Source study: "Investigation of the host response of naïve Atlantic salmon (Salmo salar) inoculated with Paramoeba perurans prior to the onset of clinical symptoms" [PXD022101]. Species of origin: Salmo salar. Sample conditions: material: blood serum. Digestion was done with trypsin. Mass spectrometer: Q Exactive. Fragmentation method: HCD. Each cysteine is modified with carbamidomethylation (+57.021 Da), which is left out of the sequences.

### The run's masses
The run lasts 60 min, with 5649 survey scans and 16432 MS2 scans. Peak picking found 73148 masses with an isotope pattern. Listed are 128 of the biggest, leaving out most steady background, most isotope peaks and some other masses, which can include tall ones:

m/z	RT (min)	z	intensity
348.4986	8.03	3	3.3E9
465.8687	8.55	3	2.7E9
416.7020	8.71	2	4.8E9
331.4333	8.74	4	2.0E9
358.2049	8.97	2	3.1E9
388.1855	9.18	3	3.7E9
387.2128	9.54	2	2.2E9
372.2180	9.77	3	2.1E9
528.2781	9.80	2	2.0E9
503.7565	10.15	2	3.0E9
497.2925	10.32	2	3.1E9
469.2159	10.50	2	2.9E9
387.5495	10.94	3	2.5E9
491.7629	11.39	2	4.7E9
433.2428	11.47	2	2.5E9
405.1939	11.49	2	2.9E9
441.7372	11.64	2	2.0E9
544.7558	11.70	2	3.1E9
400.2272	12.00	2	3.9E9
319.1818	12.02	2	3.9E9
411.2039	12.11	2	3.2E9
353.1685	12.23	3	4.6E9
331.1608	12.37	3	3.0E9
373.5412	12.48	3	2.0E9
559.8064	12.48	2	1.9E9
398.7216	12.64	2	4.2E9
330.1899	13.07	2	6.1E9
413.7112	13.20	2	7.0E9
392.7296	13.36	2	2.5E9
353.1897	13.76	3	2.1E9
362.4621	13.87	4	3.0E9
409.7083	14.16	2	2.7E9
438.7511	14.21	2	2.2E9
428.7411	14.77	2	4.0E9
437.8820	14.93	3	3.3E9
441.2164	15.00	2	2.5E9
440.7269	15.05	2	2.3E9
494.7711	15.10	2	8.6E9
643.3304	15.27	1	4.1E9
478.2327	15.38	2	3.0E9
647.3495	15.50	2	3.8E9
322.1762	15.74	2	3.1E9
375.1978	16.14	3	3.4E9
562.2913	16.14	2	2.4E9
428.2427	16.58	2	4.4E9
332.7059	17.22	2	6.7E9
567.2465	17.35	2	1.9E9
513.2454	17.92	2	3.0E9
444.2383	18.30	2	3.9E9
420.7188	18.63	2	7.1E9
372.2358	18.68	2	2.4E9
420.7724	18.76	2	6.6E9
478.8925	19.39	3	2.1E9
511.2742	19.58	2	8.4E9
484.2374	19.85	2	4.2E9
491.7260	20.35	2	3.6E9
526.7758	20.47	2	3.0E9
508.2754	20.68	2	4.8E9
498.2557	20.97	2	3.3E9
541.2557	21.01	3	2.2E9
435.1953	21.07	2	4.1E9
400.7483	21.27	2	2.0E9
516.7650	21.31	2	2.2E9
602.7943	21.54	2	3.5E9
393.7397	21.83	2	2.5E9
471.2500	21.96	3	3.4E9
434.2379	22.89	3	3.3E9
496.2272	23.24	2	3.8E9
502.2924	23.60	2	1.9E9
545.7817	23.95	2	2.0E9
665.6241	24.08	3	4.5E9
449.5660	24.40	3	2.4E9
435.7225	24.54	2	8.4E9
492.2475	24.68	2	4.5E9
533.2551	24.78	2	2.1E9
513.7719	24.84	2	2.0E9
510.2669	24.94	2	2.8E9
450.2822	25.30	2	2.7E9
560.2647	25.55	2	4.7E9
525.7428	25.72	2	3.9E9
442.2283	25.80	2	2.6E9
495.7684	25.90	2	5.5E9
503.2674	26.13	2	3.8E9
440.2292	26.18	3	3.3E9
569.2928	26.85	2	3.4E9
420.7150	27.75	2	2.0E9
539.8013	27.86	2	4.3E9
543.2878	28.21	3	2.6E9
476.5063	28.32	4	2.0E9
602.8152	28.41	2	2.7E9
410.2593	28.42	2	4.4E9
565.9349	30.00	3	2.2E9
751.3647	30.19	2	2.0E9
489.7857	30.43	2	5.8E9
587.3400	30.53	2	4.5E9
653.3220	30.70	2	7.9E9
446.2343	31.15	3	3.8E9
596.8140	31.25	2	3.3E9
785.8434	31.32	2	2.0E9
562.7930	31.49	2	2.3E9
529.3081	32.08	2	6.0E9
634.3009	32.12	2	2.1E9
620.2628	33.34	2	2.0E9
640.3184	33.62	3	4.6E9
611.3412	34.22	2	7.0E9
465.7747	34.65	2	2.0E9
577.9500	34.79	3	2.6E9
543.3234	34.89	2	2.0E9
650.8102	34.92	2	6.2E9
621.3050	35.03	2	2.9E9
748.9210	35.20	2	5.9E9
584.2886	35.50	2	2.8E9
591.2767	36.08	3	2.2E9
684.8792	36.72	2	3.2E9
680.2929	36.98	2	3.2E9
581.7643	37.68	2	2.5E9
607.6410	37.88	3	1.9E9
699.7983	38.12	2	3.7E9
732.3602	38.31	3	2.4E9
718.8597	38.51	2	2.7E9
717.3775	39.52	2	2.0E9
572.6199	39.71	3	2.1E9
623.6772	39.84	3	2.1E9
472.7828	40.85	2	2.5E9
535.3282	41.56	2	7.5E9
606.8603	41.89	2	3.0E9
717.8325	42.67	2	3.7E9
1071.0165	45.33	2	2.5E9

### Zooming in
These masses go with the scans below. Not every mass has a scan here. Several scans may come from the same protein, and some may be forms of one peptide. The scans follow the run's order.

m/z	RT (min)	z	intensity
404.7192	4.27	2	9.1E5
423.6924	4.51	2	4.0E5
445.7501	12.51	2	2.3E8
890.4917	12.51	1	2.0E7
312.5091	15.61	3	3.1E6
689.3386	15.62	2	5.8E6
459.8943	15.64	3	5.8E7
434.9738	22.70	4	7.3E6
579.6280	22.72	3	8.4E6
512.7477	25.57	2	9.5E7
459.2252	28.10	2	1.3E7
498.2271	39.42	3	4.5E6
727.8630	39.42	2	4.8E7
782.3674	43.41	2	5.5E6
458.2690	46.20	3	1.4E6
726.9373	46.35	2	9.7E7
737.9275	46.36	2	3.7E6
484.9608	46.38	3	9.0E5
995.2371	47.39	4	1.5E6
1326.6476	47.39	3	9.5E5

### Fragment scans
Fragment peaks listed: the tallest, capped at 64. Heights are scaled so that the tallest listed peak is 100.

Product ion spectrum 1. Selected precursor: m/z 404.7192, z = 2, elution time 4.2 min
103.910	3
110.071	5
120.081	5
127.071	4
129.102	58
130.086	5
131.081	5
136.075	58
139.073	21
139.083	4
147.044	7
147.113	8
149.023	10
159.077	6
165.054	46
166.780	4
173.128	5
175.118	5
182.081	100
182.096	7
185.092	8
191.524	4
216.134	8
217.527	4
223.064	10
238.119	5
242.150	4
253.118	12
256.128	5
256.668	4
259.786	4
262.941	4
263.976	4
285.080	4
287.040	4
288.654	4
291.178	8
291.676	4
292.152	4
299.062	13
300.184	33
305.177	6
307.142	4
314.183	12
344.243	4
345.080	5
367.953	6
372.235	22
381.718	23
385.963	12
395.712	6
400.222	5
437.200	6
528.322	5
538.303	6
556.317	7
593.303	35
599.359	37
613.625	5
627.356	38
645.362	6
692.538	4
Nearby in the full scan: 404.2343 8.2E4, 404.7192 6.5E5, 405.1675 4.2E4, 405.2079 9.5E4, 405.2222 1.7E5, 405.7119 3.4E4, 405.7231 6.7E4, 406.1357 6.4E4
Rank 1: SKRPSAY
Estimated confidence: 0.70
Identified fragments:
103.910	3	unknown
110.071	5	unknown
120.081	5	unknown
127.071	4	unknown
129.102	58	unknown
130.086	5	unknown
131.081	5	int(SA-28)
136.075	58	immonium Y
139.073	21	unknown
139.083	4	unknown
147.044	7	unknown
147.113	8	unknown
149.023	10	unknown
159.077	6	int(SA)
165.054	46	unknown
166.780	4	unknown
173.128	5	unknown
175.118	5	unknown
182.081	100	y1
182.096	7	unknown
185.092	8	int(PS)
191.524	4	unknown
216.134	8	b2
217.527	4	unknown
223.064	10	unknown
238.119	5	int(PSA-18)
242.150	4	unknown
253.118	12	y2
256.128	5	int(PSA)
256.668	4	unknown
259.786	4	unknown
262.941	4	unknown
263.976	4	unknown
285.080	4	unknown
287.040	4	unknown
288.654	4	unknown
291.178	8	unknown
291.676	4	unknown
292.152	4	unknown
299.062	13	unknown
300.184	33	unknown
305.177	6	b6-18^2+
307.142	4	unknown
314.183	12	b6^2+
344.243	4	a3
345.080	5	unknown
367.953	6	unknown
372.235	22	b3
381.718	23	unknown
385.963	12	unknown
395.712	6	prec-18^2+
400.222	5	unknown
437.200	6	y4
528.322	5	a5
538.303	6	unknown
556.317	7	b5
593.303	35	y5
599.359	37	a6
613.625	5	unknown
627.356	38	b6
645.362	6	unknown
692.538	4	unknown

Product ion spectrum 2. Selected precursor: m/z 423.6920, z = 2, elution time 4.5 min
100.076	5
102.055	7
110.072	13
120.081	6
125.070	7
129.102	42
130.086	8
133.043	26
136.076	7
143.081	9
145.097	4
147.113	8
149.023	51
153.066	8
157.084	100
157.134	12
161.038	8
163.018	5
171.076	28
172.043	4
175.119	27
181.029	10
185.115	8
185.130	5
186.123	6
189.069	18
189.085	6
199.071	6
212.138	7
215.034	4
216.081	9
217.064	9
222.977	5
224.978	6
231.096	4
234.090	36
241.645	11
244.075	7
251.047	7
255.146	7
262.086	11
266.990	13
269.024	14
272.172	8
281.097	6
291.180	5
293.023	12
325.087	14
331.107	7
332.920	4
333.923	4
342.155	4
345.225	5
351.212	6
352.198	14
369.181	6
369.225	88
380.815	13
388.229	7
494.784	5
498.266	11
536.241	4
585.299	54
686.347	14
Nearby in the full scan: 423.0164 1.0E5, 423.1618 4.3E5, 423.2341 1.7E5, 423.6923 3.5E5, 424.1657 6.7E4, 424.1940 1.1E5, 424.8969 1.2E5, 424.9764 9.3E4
Rank 1: CTSEPPR
Estimated confidence: 0.99
Identified fragments:
100.076	5	unknown
102.055	7	immonium E
110.072	13	unknown
120.081	6	unknown
125.070	7	unknown
129.102	42	unknown
130.086	8	unknown
133.043	26	a1
136.076	7	unknown
143.081	9	unknown
145.097	4	unknown
147.113	8	unknown
149.023	51	unknown
153.066	8	unknown
157.084	100	unknown
157.134	12	unknown
161.038	8	unknown
163.018	5	unknown
171.076	28	unknown
172.043	4	unknown
175.119	27	y1
181.029	10	unknown
185.115	8	unknown
185.130	5	unknown
186.123	6	unknown
189.069	18	unknown
189.085	6	unknown
199.071	6	unknown
212.138	7	unknown
215.034	4	unknown
216.081	9	unknown
217.064	9	unknown
222.977	5	unknown
224.978	6	unknown
231.096	4	unknown
234.090	36	a2
241.645	11	unknown
244.075	7	b2-18
251.047	7	unknown
255.146	7	y2-17
262.086	11	b2
266.990	13	unknown
269.024	14	unknown
272.172	8	y2
281.097	6	unknown
291.180	5	unknown
293.023	12	unknown
325.087	14	unknown
331.107	7	b3-18
332.920	4	unknown
333.923	4	unknown
342.155	4	unknown
345.225	5	unknown
351.212	6	y3-18
352.198	14	y3-17
369.181	6	unknown
369.225	88	y3
380.815	13	unknown
388.229	7	unknown
494.784	5	unknown
498.266	11	y4
536.241	4	unknown
585.299	54	y5
686.347	14	y6

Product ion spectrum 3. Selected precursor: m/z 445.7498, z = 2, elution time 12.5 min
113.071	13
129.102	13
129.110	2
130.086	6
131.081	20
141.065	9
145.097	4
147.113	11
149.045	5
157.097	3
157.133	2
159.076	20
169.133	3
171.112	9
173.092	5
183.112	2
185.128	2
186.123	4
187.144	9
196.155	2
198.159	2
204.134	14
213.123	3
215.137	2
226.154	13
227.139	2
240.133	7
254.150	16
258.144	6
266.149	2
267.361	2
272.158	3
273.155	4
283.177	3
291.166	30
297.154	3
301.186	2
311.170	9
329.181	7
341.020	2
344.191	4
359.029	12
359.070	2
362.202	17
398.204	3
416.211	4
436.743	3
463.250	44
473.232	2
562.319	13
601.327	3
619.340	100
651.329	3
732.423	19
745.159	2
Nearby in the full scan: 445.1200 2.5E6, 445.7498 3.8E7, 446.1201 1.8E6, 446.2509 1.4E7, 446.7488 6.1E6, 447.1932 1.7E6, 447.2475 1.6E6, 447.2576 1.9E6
Rank 1: GTIGVTASGK
Estimated confidence: 0.99
Identified fragments:
113.071	13	unknown
129.102	13	y1-18
129.110	2	unknown
130.086	6	y1-17
131.081	20	a2
141.065	9	b2-18
145.097	4	int(TA-28)
147.113	11	y1
149.045	5	unknown
157.097	3	int(GV)
157.133	2	unknown
159.076	20	b2
169.133	3	unknown
171.112	9	int(IG)
173.092	5	int(TA)
183.112	2	unknown
185.128	2	unknown
186.123	4	y2-18
187.144	9	int(TI-28)
196.155	2	unknown
198.159	2	unknown
204.134	14	y2
213.123	3	unknown
215.137	2	int(TI)
226.154	13	unknown
227.139	2	unknown
240.133	7	int(GVT-18)
254.150	16	b3-18
258.144	6	int(GVT)
266.149	2	unknown
267.361	2	unknown
272.158	3	b3
273.155	4	y3-18
283.177	3	unknown
291.166	30	y3
297.154	3	unknown
301.186	2	a4
311.170	9	b4-18
329.181	7	b4
341.020	2	unknown
344.191	4	y4-18
359.029	12	unknown
359.070	2	unknown
362.202	17	y4
398.204	3	unknown
416.211	4	unknown
436.743	3	prec-18^2+
463.250	44	y5
473.232	2	unknown
562.319	13	y6
601.327	3	y7-18
619.340	100	y7
651.329	3	unknown
732.423	19	y8
745.159	2	unknown

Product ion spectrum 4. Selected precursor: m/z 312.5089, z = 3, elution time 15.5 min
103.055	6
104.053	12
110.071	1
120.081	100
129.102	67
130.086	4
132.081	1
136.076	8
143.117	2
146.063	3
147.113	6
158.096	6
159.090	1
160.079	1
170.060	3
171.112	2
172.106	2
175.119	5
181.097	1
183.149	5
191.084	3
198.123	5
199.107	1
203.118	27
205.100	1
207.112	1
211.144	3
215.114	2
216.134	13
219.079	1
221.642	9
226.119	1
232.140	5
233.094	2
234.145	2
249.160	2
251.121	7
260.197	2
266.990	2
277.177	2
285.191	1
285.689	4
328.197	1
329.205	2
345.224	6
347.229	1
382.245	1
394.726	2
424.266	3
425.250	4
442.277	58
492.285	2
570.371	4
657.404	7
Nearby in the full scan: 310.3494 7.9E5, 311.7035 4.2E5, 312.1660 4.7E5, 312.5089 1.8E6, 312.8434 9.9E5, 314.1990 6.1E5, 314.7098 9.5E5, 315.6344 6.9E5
Rank 1: FMSKPLGR
Estimated confidence: 0.99
Identified fragments:
103.055	6	unknown
104.053	12	immonium M
110.071	1	unknown
120.081	100	immonium F
129.102	67	unknown
130.086	4	unknown
132.081	1	unknown
136.076	8	unknown
143.117	2	int(LG-28)
146.063	3	unknown
147.113	6	unknown
158.096	6	unknown
159.090	1	unknown
160.079	1	unknown
170.060	3	unknown
171.112	2	int(LG)
172.106	2	unknown
175.119	5	y1
181.097	1	unknown
183.149	5	int(PL-28)
191.084	3	int(MS-28)
198.123	5	int(SK-18)
199.107	1	unknown
203.118	27	unknown
205.100	1	unknown
207.112	1	unknown
211.144	3	int(PL)
215.114	2	y2-17
216.134	13	int(SK)
219.079	1	int(MS)
221.642	9	y4^2+
226.119	1	unknown
232.140	5	y2
233.094	2	unknown
234.145	2	unknown
249.160	2	unknown
251.121	7	a2
260.197	2	unknown
266.990	2	unknown
277.177	2	y5-17^2+
285.191	1	unknown
285.689	4	y5^2+
328.197	1	y3-17
329.205	2	y6^2+
345.224	6	y3
347.229	1	unknown
382.245	1	unknown
394.726	2	y7^2+
424.266	3	y4-18
425.250	4	y4-17
442.277	58	y4
492.285	2	unknown
570.371	4	y5
657.404	7	y6

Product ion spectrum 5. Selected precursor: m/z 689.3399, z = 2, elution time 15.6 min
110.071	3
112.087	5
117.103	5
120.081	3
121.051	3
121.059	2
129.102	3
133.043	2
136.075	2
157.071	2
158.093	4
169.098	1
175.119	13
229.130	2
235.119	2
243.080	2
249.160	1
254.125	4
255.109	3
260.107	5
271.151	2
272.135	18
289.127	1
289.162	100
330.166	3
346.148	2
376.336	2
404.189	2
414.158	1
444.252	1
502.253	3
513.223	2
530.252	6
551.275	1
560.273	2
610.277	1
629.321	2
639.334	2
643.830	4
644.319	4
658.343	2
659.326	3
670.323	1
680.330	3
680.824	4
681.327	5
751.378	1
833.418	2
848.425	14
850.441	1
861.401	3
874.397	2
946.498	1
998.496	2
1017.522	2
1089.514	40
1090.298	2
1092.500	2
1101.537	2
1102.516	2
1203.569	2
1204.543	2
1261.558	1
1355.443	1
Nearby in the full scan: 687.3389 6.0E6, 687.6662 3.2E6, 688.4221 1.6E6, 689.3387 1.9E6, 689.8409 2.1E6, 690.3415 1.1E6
Rank 1: VCNRPAYLDNR
Estimated confidence: 0.99
Identified fragments:
110.071	3	unknown
112.087	5	immonium R-17
117.103	5	unknown
120.081	3	unknown
121.051	3	unknown
121.059	2	unknown
129.102	3	unknown
133.043	2	immonium C(cam)
136.075	2	immonium Y
157.071	2	unknown
158.093	4	y1-17
169.098	1	int(PA)
175.119	13	y1
229.130	2	unknown
235.119	2	unknown
243.080	2	unknown
249.160	1	unknown
254.125	4	unknown
255.109	3	unknown
260.107	5	b2
271.151	2	y2-18
272.135	18	y2-17
289.127	1	unknown
289.162	100	y2
330.166	3	unknown
346.148	2	unknown
376.336	2	unknown
404.189	2	y3
414.158	1	unknown
444.252	1	unknown
502.253	3	a4
513.223	2	b4-17
530.252	6	b4
551.275	1	y9-17^2+
560.273	2	int(PAYLD)
610.277	1	b5-17
629.321	2	unknown
639.334	2	unknown
643.830	4	unknown
644.319	4	unknown
658.343	2	unknown
659.326	3	unknown
670.323	1	unknown
680.330	3	y5
680.824	4	prec-17^2+
681.327	5	prec-17^2+ isotope
751.378	1	y6
833.418	2	unknown
848.425	14	y7
850.441	1	unknown
861.401	3	b7
874.397	2	unknown
946.498	1	unknown
998.496	2	unknown
1017.522	2	unknown
1089.514	40	b9
1090.298	2	unknown
1092.500	2	unknown
1101.537	2	y9-17
1102.516	2	unknown
1203.569	2	b10
1204.543	2	unknown
1261.558	1	unknown
1355.443	1	unknown

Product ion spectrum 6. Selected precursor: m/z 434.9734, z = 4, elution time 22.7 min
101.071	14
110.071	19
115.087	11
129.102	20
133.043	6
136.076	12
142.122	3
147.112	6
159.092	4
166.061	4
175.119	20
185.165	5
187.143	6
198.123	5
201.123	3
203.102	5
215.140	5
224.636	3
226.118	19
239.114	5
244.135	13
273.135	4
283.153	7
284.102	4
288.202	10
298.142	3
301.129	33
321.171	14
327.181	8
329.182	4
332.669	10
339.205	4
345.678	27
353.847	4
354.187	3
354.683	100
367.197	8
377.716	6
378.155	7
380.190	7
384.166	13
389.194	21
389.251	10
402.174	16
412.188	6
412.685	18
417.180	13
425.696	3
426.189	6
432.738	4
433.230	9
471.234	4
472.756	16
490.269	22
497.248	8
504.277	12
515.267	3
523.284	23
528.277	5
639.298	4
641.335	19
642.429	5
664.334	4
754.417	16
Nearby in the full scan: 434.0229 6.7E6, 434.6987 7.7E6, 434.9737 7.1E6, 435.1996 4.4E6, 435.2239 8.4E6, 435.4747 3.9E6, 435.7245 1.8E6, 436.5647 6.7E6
Rank 1: YHTLQDPQLHDTLR
Estimated confidence: 0.99
Identified fragments:
101.071	14	immonium Q
110.071	19	immonium H
115.087	11	unknown
129.102	20	unknown
133.043	6	unknown
136.076	12	immonium Y
142.122	3	unknown
147.112	6	unknown
159.092	4	unknown
166.061	4	unknown
175.119	20	y1
185.165	5	unknown
187.143	6	unknown
198.123	5	unknown
201.123	3	unknown
203.102	5	unknown
215.140	5	unknown
224.636	3	unknown
226.118	19	unknown
239.114	5	unknown
244.135	13	unknown
273.135	4	a2
283.153	7	unknown
284.102	4	unknown
288.202	10	y2
298.142	3	unknown
301.129	33	b2
321.171	14	y5^2+
327.181	8	y8^3+
329.182	4	unknown
332.669	10	unknown
339.205	4	int(PQL)
345.678	27	unknown
353.847	4	unknown
354.187	3	unknown
354.683	100	unknown
367.197	8	unknown
377.716	6	y6^2+
378.155	7	unknown
380.190	7	unknown
384.166	13	b3-18
389.194	21	unknown
389.251	10	y3
402.174	16	b3
412.188	6	unknown
412.685	18	unknown
417.180	13	unknown
425.696	3	unknown
426.189	6	unknown
432.738	4	y7-18^2+
433.230	9	y7-17^2+
471.234	4	unknown
472.756	16	unknown
490.269	22	y8^2+
497.248	8	b4-18
504.277	12	y4
515.267	3	b4
523.284	23	unknown
528.277	5	unknown
639.298	4	unknown
641.335	19	y5
642.429	5	unknown
664.334	4	unknown
754.417	16	y6

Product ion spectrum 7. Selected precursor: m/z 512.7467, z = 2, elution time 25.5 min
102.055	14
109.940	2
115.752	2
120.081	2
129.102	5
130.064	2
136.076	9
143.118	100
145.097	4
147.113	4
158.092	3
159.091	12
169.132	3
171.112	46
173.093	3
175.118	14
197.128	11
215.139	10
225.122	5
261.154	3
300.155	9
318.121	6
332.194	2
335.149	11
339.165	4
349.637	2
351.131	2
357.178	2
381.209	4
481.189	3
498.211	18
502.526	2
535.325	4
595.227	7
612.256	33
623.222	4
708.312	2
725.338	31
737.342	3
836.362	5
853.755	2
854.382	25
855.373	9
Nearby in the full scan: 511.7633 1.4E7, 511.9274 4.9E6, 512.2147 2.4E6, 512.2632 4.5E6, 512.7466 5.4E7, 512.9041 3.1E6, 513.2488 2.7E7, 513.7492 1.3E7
Rank 1: GLELNYCR
Estimated confidence: 0.99
Identified fragments:
102.055	14	immonium E
109.940	2	unknown
115.752	2	unknown
120.081	2	unknown
129.102	5	unknown
130.064	2	unknown
136.076	9	immonium Y
143.118	100	a2
145.097	4	unknown
147.113	4	unknown
158.092	3	y1-17
159.091	12	unknown
169.132	3	unknown
171.112	46	b2
173.093	3	unknown
175.118	14	y1
197.128	11	unknown
215.139	10	unknown
225.122	5	unknown
261.154	3	unknown
300.155	9	b3
318.121	6	y2-17
332.194	2	unknown
335.149	11	y2
339.165	4	int(ELN-18)
349.637	2	unknown
351.131	2	unknown
357.178	2	int(ELN)
381.209	4	unknown
481.189	3	y3-17
498.211	18	y3
502.526	2	unknown
535.325	4	unknown
595.227	7	y4-17
612.256	33	y4
623.222	4	unknown
708.312	2	y5-17
725.338	31	y5
737.342	3	unknown
836.362	5	unknown
853.755	2	unknown
854.382	25	y6
855.373	9	unknown

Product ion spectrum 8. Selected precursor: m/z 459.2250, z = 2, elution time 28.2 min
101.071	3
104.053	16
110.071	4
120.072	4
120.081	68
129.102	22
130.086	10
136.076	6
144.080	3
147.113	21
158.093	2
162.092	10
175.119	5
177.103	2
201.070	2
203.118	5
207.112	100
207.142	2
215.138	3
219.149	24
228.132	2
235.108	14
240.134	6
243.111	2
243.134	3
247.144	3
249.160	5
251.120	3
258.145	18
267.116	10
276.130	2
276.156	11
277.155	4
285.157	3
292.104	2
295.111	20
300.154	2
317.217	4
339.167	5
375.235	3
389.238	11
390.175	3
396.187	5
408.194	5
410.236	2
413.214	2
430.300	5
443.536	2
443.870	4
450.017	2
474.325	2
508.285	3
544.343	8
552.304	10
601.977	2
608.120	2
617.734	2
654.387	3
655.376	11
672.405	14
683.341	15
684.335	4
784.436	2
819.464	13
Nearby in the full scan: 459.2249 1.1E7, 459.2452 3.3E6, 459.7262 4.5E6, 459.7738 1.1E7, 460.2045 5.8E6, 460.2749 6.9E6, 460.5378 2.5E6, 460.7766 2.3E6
Rank 1: SFMYIEK
Estimated confidence: 0.99
Identified fragments:
101.071	3	unknown
104.053	16	immonium M
110.071	4	unknown
120.072	4	unknown
120.081	68	immonium F
129.102	22	y1-18
130.086	10	y1-17
136.076	6	immonium Y
144.080	3	unknown
147.113	21	y1
158.093	2	unknown
162.092	10	unknown
175.119	5	unknown
177.103	2	unknown
201.070	2	unknown
203.118	5	unknown
207.112	100	a2
207.142	2	unknown
215.138	3	int(IE-28)
219.149	24	unknown
228.132	2	unknown
235.108	14	b2
240.134	6	unknown
243.111	2	unknown
243.134	3	int(IE)
247.144	3	unknown
249.160	5	int(YI-28)
251.120	3	unknown
258.145	18	y2-18
267.116	10	int(MY-28)
276.130	2	unknown
276.156	11	y2
277.155	4	int(YI)
285.157	3	unknown
292.104	2	unknown
295.111	20	int(MY)
300.154	2	unknown
317.217	4	unknown
339.167	5	unknown
375.235	3	unknown
389.238	11	y3
390.175	3	unknown
396.187	5	unknown
408.194	5	int(MYI)
410.236	2	unknown
413.214	2	unknown
430.300	5	unknown
443.536	2	unknown
443.870	4	unknown
450.017	2	unknown
474.325	2	unknown
508.285	3	unknown
544.343	8	unknown
552.304	10	y4
601.977	2	unknown
608.120	2	unknown
617.734	2	unknown
654.387	3	unknown
655.376	11	unknown
672.405	14	unknown
683.341	15	y5
684.335	4	unknown
784.436	2	unknown
819.464	13	unknown
Likely interfering peptide: VFQNLGLK (2+, m/z 459.77): b2 247.144, y3 317.217, y4 430.300, y5 544.343, y6 672.405

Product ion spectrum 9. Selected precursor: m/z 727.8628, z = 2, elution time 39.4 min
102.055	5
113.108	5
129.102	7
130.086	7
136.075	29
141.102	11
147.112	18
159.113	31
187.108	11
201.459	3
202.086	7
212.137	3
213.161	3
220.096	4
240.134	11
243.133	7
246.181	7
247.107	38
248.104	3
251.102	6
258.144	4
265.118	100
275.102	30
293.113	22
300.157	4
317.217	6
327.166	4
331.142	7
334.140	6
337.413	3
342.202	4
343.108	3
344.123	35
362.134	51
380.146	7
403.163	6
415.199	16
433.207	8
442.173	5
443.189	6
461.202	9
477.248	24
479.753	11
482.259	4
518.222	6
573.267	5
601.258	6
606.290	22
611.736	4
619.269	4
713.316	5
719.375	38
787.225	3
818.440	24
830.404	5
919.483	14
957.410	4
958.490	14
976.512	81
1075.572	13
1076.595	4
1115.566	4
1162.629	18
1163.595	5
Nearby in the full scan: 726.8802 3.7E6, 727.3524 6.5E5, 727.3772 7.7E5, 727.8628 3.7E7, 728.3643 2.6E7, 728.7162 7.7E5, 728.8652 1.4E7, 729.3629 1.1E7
Rank 1: EYSVGTVLECAVK
Estimated confidence: 0.99
Identified fragments:
102.055	5	a1
113.108	5	unknown
129.102	7	y1-18
130.086	7	y1-17
136.075	29	immonium Y
141.102	11	unknown
147.112	18	y1
159.113	31	int(SV-28)
187.108	11	int(SV)
201.459	3	unknown
202.086	7	unknown
212.137	3	unknown
213.161	3	int(VL)
220.096	4	unknown
240.134	11	int(VGT-18)
243.133	7	int(LE)
246.181	7	y2
247.107	38	unknown
248.104	3	unknown
251.102	6	int(YS)
258.144	4	int(VGT)
265.118	100	a2
275.102	30	b2-18
293.113	22	b2
300.157	4	unknown
317.217	6	y3
327.166	4	unknown
331.142	7	int(CAV)
334.140	6	unknown
337.413	3	unknown
342.202	4	int(VLE)
343.108	3	unknown
344.123	35	unknown
362.134	51	b3-18
380.146	7	b3
403.163	6	int(LEC)
415.199	16	unknown
433.207	8	unknown
442.173	5	unknown
443.189	6	unknown
461.202	9	b4-18
477.248	24	y4
479.753	11	y9-18^2+
482.259	4	unknown
518.222	6	b5-18
573.267	5	unknown
601.258	6	unknown
606.290	22	y5
611.736	4	unknown
619.269	4	b6-18
713.316	5	unknown
719.375	38	y6
787.225	3	unknown
818.440	24	y7
830.404	5	unknown
919.483	14	y8
957.410	4	unknown
958.490	14	unknown
976.512	81	y9
1075.572	13	y10
1076.595	4	unknown
1115.566	4	unknown
1162.629	18	unknown
1163.595	5	unknown

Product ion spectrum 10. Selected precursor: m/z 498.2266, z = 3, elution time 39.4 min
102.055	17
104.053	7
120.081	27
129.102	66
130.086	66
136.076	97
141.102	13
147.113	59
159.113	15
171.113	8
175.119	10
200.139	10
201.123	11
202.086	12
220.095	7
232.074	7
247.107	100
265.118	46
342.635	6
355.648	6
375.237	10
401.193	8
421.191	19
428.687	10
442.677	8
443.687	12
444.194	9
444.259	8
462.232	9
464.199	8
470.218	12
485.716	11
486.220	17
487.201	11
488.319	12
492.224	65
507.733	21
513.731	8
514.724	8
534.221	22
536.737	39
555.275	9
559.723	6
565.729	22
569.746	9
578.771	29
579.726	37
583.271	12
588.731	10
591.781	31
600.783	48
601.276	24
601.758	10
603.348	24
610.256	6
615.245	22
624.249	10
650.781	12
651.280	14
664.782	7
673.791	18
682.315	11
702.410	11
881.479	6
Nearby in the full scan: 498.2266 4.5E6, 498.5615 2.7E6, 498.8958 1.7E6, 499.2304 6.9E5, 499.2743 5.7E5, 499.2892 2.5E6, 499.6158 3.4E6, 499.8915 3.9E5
Rank 1: unidentified

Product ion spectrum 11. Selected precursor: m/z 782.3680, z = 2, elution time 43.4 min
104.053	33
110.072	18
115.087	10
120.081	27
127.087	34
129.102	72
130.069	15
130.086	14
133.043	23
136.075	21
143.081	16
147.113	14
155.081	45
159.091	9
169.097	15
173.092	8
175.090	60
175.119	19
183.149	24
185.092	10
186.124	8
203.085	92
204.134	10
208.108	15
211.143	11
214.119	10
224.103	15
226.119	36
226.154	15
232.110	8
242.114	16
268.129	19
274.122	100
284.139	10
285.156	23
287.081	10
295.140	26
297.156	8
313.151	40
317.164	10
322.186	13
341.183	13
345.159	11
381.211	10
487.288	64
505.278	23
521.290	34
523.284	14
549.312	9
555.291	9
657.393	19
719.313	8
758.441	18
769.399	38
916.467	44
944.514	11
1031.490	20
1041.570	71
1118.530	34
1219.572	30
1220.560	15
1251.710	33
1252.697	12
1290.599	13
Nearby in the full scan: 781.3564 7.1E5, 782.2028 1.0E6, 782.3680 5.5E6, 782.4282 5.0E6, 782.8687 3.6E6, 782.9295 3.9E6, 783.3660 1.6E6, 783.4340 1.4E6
Rank 1: MAAATSDFGYNLFR
Estimated confidence: 0.99
Identified fragments:
104.053	33	immonium M
110.072	18	unknown
115.087	10	unknown
120.081	27	immonium F
127.087	34	unknown
129.102	72	unknown
130.069	15	unknown
130.086	14	unknown
133.043	23	unknown
136.075	21	immonium Y
143.081	16	unknown
147.113	14	unknown
155.081	45	unknown
159.091	9	unknown
169.097	15	unknown
173.092	8	unknown
175.090	60	a2
175.119	19	y1
183.149	24	unknown
185.092	10	unknown
186.124	8	unknown
203.085	92	b2
204.134	10	unknown
208.108	15	unknown
211.143	11	unknown
214.119	10	int(AAA)
224.103	15	unknown
226.119	36	unknown
226.154	15	unknown
232.110	8	unknown
242.114	16	unknown
268.129	19	unknown
274.122	100	b3
284.139	10	unknown
285.156	23	unknown
287.081	10	unknown
295.140	26	unknown
297.156	8	unknown
313.151	40	unknown
317.164	10	a4
322.186	13	y2
341.183	13	unknown
345.159	11	b4
381.211	10	unknown
487.288	64	unknown
505.278	23	unknown
521.290	34	unknown
523.284	14	unknown
549.312	9	y4
555.291	9	unknown
657.393	19	unknown
719.313	8	unknown
758.441	18	unknown
769.399	38	y6
916.467	44	y7
944.514	11	unknown
1031.490	20	y8
1041.570	71	unknown
1118.530	34	y9
1219.572	30	y10
1220.560	15	unknown
1251.710	33	unknown
1252.697	12	unknown
1290.599	13	y11
Likely interfering peptide: GPASPLPWTGLPGSVK (2+, m/z 782.43): y1 147.113, b2 155.081, b3 226.119, b4 313.151, y5 487.288, b6 523.284, y7 657.393, y8 758.441, y9 944.514, y10 1041.570, y12 1251.710

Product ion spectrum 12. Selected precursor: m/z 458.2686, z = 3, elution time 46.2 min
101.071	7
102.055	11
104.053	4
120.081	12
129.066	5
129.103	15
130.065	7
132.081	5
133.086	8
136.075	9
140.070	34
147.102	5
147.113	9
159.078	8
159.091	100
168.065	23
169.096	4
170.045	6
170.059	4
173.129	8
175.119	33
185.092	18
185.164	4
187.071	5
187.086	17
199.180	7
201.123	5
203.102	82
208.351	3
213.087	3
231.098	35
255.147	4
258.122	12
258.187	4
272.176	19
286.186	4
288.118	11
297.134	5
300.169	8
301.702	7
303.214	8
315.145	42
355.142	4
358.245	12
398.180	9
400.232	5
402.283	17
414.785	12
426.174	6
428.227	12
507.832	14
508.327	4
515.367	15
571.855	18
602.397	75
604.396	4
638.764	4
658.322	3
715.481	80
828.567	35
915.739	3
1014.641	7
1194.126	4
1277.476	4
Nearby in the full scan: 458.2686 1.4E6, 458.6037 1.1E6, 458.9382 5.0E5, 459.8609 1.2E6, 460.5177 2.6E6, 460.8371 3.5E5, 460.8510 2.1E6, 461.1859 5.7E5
Rank 1: TEGAWILSLVKR
Estimated confidence: 0.99
Identified fragments:
101.071	7	int(GA-28)
102.055	11	immonium E
104.053	4	unknown
120.081	12	unknown
129.066	5	int(GA)
129.103	15	unknown
130.065	7	unknown
132.081	5	unknown
133.086	8	unknown
136.075	9	unknown
140.070	34	unknown
147.102	5	unknown
147.113	9	unknown
159.078	8	int(EG-28)
159.091	100	immonium W
168.065	23	unknown
169.096	4	unknown
170.045	6	unknown
170.059	4	unknown
173.129	8	int(LS-28)
175.119	33	y1
185.092	18	unknown
185.164	4	unknown
187.071	5	int(EG)
187.086	17	unknown
199.180	7	unknown
201.123	5	int(LS)
203.102	82	a2
208.351	3	unknown
213.087	3	b2-18
231.098	35	b2
255.147	4	unknown
258.122	12	int(AW)
258.187	4	y4^2+
272.176	19	int(WI-28)
286.186	4	y2-17
288.118	11	b3
297.134	5	unknown
300.169	8	int(WI)
301.702	7	y5^2+
303.214	8	y2
315.145	42	int(GAW)
355.142	4	unknown
358.245	12	y6^2+
398.180	9	unknown
400.232	5	unknown
402.283	17	y3
414.785	12	y7^2+
426.174	6	unknown
428.227	12	int(GAWI)
507.832	14	unknown
508.327	4	unknown
515.367	15	y4
571.855	18	y10^2+
602.397	75	y5
604.396	4	unknown
638.764	4	unknown
658.322	3	b6
715.481	80	y6
828.567	35	y7
915.739	3	unknown
1014.641	7	y8
1194.126	4	unknown
1277.476	4	unknown

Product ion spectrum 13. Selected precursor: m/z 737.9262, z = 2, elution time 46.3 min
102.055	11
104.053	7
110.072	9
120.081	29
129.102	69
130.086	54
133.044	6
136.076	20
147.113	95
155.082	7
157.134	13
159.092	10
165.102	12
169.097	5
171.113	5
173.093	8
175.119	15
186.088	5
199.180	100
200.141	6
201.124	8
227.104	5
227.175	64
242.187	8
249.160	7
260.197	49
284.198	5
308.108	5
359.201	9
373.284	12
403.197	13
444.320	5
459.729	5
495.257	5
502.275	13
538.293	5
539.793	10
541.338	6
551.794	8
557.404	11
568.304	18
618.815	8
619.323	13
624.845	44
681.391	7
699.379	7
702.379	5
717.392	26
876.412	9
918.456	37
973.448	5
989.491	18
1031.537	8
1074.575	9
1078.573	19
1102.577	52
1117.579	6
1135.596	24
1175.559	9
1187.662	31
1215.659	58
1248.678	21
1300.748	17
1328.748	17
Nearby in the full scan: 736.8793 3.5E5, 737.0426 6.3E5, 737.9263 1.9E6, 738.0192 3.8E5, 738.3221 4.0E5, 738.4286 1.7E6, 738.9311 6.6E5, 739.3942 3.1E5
Rank 1: LILGPGETDIALLK, carrying a sodium ion in place of a proton (+21.982 Da) at an undetermined site
Estimated confidence: 0.90
Identified fragments:
102.055	11	unknown
104.053	7	unknown
110.072	9	unknown
120.081	29	unknown
129.102	69	y1-18
130.086	54	y1-17
133.044	6	unknown
136.076	20	unknown
147.113	95	y1
155.082	7	int(GP)
157.134	13	unknown
159.092	10	unknown
165.102	12	unknown
169.097	5	unknown
171.113	5	int(LG)
173.093	8	unknown
175.119	15	unknown
186.088	5	unknown
199.180	100	a2
200.141	6	unknown
201.124	8	unknown
227.104	5	unknown
227.175	64	b2
242.187	8	y2-18
249.160	7	unknown
260.197	49	y2
284.198	5	int(ILG)
308.108	5	unknown
359.201	9	unknown
373.284	12	y3
403.197	13	unknown
444.320	5	y4
459.729	5	unknown
495.257	5	unknown
502.275	13	unknown
538.293	5	unknown
539.793	10	y10^2+
541.338	6	unknown
551.794	8	unknown
557.404	11	y5
568.304	18	y11^2+
618.815	8	unknown
619.323	13	unknown
624.845	44	y12^2+
681.391	7	y13^2+
699.379	7	unknown
702.379	5	b7
717.392	26	unknown
876.412	9	unknown
918.456	37	b9
973.448	5	unknown
989.491	18	unknown
1031.537	8	b10
1074.575	9	a11
1078.573	19	y10
1102.577	52	b11
1117.579	6	y11-18
1135.596	24	y11
1175.559	9	unknown
1187.662	31	a12
1215.659	58	b12
1248.678	21	y12
1300.748	17	a13
1328.748	17	b13

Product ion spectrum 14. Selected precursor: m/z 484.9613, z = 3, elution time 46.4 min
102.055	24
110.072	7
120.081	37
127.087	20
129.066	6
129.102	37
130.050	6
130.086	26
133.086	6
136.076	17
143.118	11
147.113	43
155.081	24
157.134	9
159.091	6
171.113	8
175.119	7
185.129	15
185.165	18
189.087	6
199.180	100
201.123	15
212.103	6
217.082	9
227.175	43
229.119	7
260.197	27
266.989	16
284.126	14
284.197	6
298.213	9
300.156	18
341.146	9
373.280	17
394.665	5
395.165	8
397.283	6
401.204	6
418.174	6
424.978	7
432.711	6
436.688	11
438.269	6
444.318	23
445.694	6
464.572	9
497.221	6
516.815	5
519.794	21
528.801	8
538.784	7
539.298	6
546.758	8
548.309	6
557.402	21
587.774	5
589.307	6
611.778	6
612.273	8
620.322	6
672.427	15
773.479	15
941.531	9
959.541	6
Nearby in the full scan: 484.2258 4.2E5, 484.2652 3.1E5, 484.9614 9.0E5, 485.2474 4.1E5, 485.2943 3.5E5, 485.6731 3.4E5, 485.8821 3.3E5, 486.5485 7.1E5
Against scan 13, this peptide measures about 21.98 Da lighter. The peaks in common include scan 13's b2, y1, y2, y3, y4 and y5. Shifted by that mass, divided by the ion's charge: that scan's y10^2+ to 528.801.
Rank 1: LILGPGETDIALLK
Estimated confidence: 0.99
Identified fragments:
102.055	24	immonium E
110.072	7	unknown
120.081	37	unknown
127.087	20	int(GP-28)
129.066	6	unknown
129.102	37	y1-18
130.050	6	unknown
130.086	26	y1-17
133.086	6	unknown
136.076	17	unknown
143.118	11	int(LG-28)
147.113	43	y1
155.081	24	int(GP)
157.134	9	int(IA-28)
159.091	6	unknown
171.113	8	int(LG)
175.119	7	unknown
185.129	15	int(IA)
185.165	18	unknown
189.087	6	int(TD-28)
199.180	100	a2
201.123	15	int(DI-28)
212.103	6	int(GPG)
217.082	9	int(TD)
227.175	43	b2
229.119	7	int(DI)
260.197	27	y2
266.989	16	unknown
284.126	14	int(PGE)
284.197	6	int(ILG)
298.213	9	int(IAL)
300.156	18	int(DIA)
341.146	9	int(GPGE)
373.280	17	y3
394.665	5	unknown
395.165	8	unknown
397.283	6	b4
401.204	6	int(TDIA)
418.174	6	unknown
424.978	7	unknown
432.711	6	unknown
436.688	11	unknown
438.269	6	unknown
444.318	23	y4
445.694	6	unknown
464.572	9	unknown
497.221	6	unknown
516.815	5	unknown
519.794	21	y10-18^2+
528.801	8	y10^2+
538.784	7	unknown
539.298	6	unknown
546.758	8	unknown
548.309	6	y11-18^2+
557.402	21	y5
587.774	5	unknown
589.307	6	unknown
611.778	6	unknown
612.273	8	unknown
620.322	6	unknown
672.427	15	y6
773.479	15	y7
941.531	9	y9-18
959.541	6	y9

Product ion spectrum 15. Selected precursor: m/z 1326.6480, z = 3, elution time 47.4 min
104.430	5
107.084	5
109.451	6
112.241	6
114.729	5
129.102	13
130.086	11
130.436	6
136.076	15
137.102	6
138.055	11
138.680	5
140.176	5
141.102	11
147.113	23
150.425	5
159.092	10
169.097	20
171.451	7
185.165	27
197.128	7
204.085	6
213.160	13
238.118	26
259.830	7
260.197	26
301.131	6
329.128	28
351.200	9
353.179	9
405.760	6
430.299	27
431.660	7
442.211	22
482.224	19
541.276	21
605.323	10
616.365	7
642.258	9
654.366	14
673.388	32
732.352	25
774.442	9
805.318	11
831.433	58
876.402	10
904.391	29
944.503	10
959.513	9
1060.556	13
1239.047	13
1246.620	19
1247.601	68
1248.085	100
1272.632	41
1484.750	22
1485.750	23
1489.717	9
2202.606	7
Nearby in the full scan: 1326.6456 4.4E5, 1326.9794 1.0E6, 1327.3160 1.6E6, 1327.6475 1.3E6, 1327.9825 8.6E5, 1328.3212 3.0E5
Rank 1: VLPACLPEKDYVVPPGTECYVTGWGETQGTGGEGLLK
Estimated confidence: 0.90
Identified fragments:
104.430	5	unknown
107.084	5	unknown
109.451	6	unknown
112.241	6	unknown
114.729	5	unknown
129.102	13	y1-18
130.086	11	y1-17
130.436	6	unknown
136.076	15	immonium Y
137.102	6	unknown
138.055	11	unknown
138.680	5	unknown
140.176	5	unknown
141.102	11	int(PA-28)
147.113	23	y1
150.425	5	unknown
159.092	10	immonium W
169.097	20	int(PA)
171.451	7	unknown
185.165	27	a2
197.128	7	int(VP)
204.085	6	unknown
213.160	13	b2
238.118	26	unknown
259.830	7	unknown
260.197	26	y2
301.131	6	int(GWG)
329.128	28	int(PAC)
351.200	9	int(VPPG)
353.179	9	int(PPGT)
405.760	6	unknown
430.299	27	y4
431.660	7	unknown
442.211	22	int(LPAC)
482.224	19	int(PPGTE)
541.276	21	b5
605.323	10	unknown
616.365	7	y6
642.258	9	int(PPGTEC)
654.366	14	b6
673.388	32	y7
732.352	25	int(PEKDYV)
774.442	9	y8
805.318	11	unknown
831.433	58	b15-17^2+
876.402	10	unknown
904.391	29	unknown
944.503	10	unknown
959.513	9	y10
1060.556	13	y11
1239.047	13	y24-17^2+
1246.620	19	y13
1247.601	68	y24^2+
1248.085	100	unknown
1272.632	41	unknown
1484.750	22	unknown
1485.750	23	unknown
1489.717	9	y15
2202.606	7	unknown

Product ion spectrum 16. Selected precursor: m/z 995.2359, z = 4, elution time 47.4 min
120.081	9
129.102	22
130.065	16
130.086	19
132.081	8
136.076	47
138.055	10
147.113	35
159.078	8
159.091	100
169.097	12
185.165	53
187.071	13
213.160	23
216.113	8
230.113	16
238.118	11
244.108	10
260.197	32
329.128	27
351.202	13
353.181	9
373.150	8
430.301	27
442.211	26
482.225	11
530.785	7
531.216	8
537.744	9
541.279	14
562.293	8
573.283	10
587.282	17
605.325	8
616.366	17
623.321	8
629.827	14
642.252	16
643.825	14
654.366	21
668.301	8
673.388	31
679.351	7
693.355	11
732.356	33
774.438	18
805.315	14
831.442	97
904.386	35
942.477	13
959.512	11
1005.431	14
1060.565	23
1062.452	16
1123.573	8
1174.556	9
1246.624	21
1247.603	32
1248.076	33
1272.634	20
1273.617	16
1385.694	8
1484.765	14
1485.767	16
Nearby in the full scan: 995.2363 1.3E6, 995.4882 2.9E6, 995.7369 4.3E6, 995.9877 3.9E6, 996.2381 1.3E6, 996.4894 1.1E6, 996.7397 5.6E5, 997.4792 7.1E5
The same neutral mass as scan 15, in a different charge state and at about the same time. Recurring here: scan 15's y2, y4, y6, y7, y8, y10, y11 and y13.
Rank 1: VLPACLPEKDYVVPPGTECYVTGWGETQGTGGEGLLK
Estimated confidence: 0.99
Identified fragments:
120.081	9	unknown
129.102	22	y1-18
130.065	16	unknown
130.086	19	y1-17
132.081	8	unknown
136.076	47	immonium Y
138.055	10	unknown
147.113	35	y1
159.078	8	int(GT)
159.091	100	immonium W
169.097	12	int(PA)
185.165	53	a2
187.071	13	int(GE)
213.160	23	b2
216.113	8	int(GW-28)
230.113	16	int(TQ)
238.118	11	unknown
244.108	10	int(GW)
260.197	32	y2
329.128	27	int(PAC)
351.202	13	int(VPPG)
353.181	9	int(PPGT)
373.150	8	int(WGE)
430.301	27	y4
442.211	26	int(LPAC)
482.225	11	int(PPGTE)
530.785	7	y11^2+
531.216	8	unknown
537.744	9	unknown
541.279	14	b5
562.293	8	b10^2+
573.283	10	unknown
587.282	17	unknown
605.325	8	unknown
616.366	17	y6
623.321	8	unknown
629.827	14	unknown
642.252	16	int(PPGTEC)
643.825	14	b11^2+
654.366	21	b6
668.301	8	int(PACLPE)
673.388	31	y7
679.351	7	unknown
693.355	11	b12^2+
732.356	33	int(PEKDYV)
774.438	18	y8
805.315	14	unknown
831.442	97	unknown
904.386	35	unknown
942.477	13	y10-17
959.512	11	y10
1005.431	14	unknown
1060.565	23	y11
1062.452	16	unknown
1123.573	8	b10
1174.556	9	unknown
1246.624	21	y13
1247.603	32	unknown
1248.076	33	unknown
1272.634	20	unknown
1273.617	16	b23^2+
1385.694	8	b12
1484.765	14	b13
1485.767	16	b13 isotope

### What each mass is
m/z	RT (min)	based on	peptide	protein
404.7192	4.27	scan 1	SKRPSAY (uncertain)	Plasminogen (A0A1S3MAB2), if the peptide is right
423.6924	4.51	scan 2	CTSEPPR	Plasminogen (A0A1S3MAB2)
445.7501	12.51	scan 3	GTIGVTASGK	Plasminogen (A0A1S3MAB2)
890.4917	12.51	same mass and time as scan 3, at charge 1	GTIGVTASGK	Plasminogen (A0A1S3MAB2)
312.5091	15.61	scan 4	FMSKPLGR	Pigment epithelium-derived factor (A0A1S3RKU6)
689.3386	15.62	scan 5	VCNRPAYLDNR	Plasminogen (A0A1S3MAB2)
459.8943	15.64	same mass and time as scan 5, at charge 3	VCNRPAYLDNR	Plasminogen (A0A1S3MAB2)
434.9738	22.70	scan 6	YHTLQDPQLHDTLR	Pigment epithelium-derived factor (A0A1S3RKU6)
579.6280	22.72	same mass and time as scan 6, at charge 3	YHTLQDPQLHDTLR	Pigment epithelium-derived factor (A0A1S3RKU6)
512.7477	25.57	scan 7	GLELNYCR	Plasminogen (A0A1S3MAB2)
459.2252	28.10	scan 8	SFMYIEK	Plasminogen (A0A1S3MAB2)
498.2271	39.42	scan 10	unknown	-
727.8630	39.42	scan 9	EYSVGTVLECAVK	Plasminogen (A0A1S3MAB2)
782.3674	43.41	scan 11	MAAATSDFGYNLFR	Pigment epithelium-derived factor (A0A1S3RKU6)
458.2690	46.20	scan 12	TEGAWILSLVKR	Plasminogen (A0A1S3MAB2)
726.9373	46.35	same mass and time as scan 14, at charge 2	LILGPGETDIALLK	Plasminogen (A0A1S3MAB2)
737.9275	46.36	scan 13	LILGPGETDIALLK plus a sodium ion in place of a proton (+21.982 Da), site not determined	Plasminogen (A0A1S3MAB2)
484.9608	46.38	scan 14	LILGPGETDIALLK	Plasminogen (A0A1S3MAB2)
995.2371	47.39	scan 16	VLPACLPEKDYVVPPGTECYVTGWGETQGTGGEGLLK	Plasminogen (A0A1S3MAB2)
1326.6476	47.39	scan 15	VLPACLPEKDYVVPPGTECYVTGWGETQGTGGEGLLK	Plasminogen (A0A1S3MAB2)

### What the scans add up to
- Scans 2, 3, 5, 7, 8, 9, 12, 13, 14, 15 and 16: 9 peptides of Plasminogen (LOC106571394, A0A1S3MAB2). These scans cover residues 28-52, 63-69, 262-268, 285-294, 318-325, 652-665, 676-712 and 723-733 of its 806 residues. Scan 1 may belong here too.
- Scans 4, 6 and 11: 3 peptides of Pigment epithelium-derived factor (LOC106603571, A0A1S3RKU6). These scans cover residues 106-119, 163-176 and 247-254 of its 467 residues.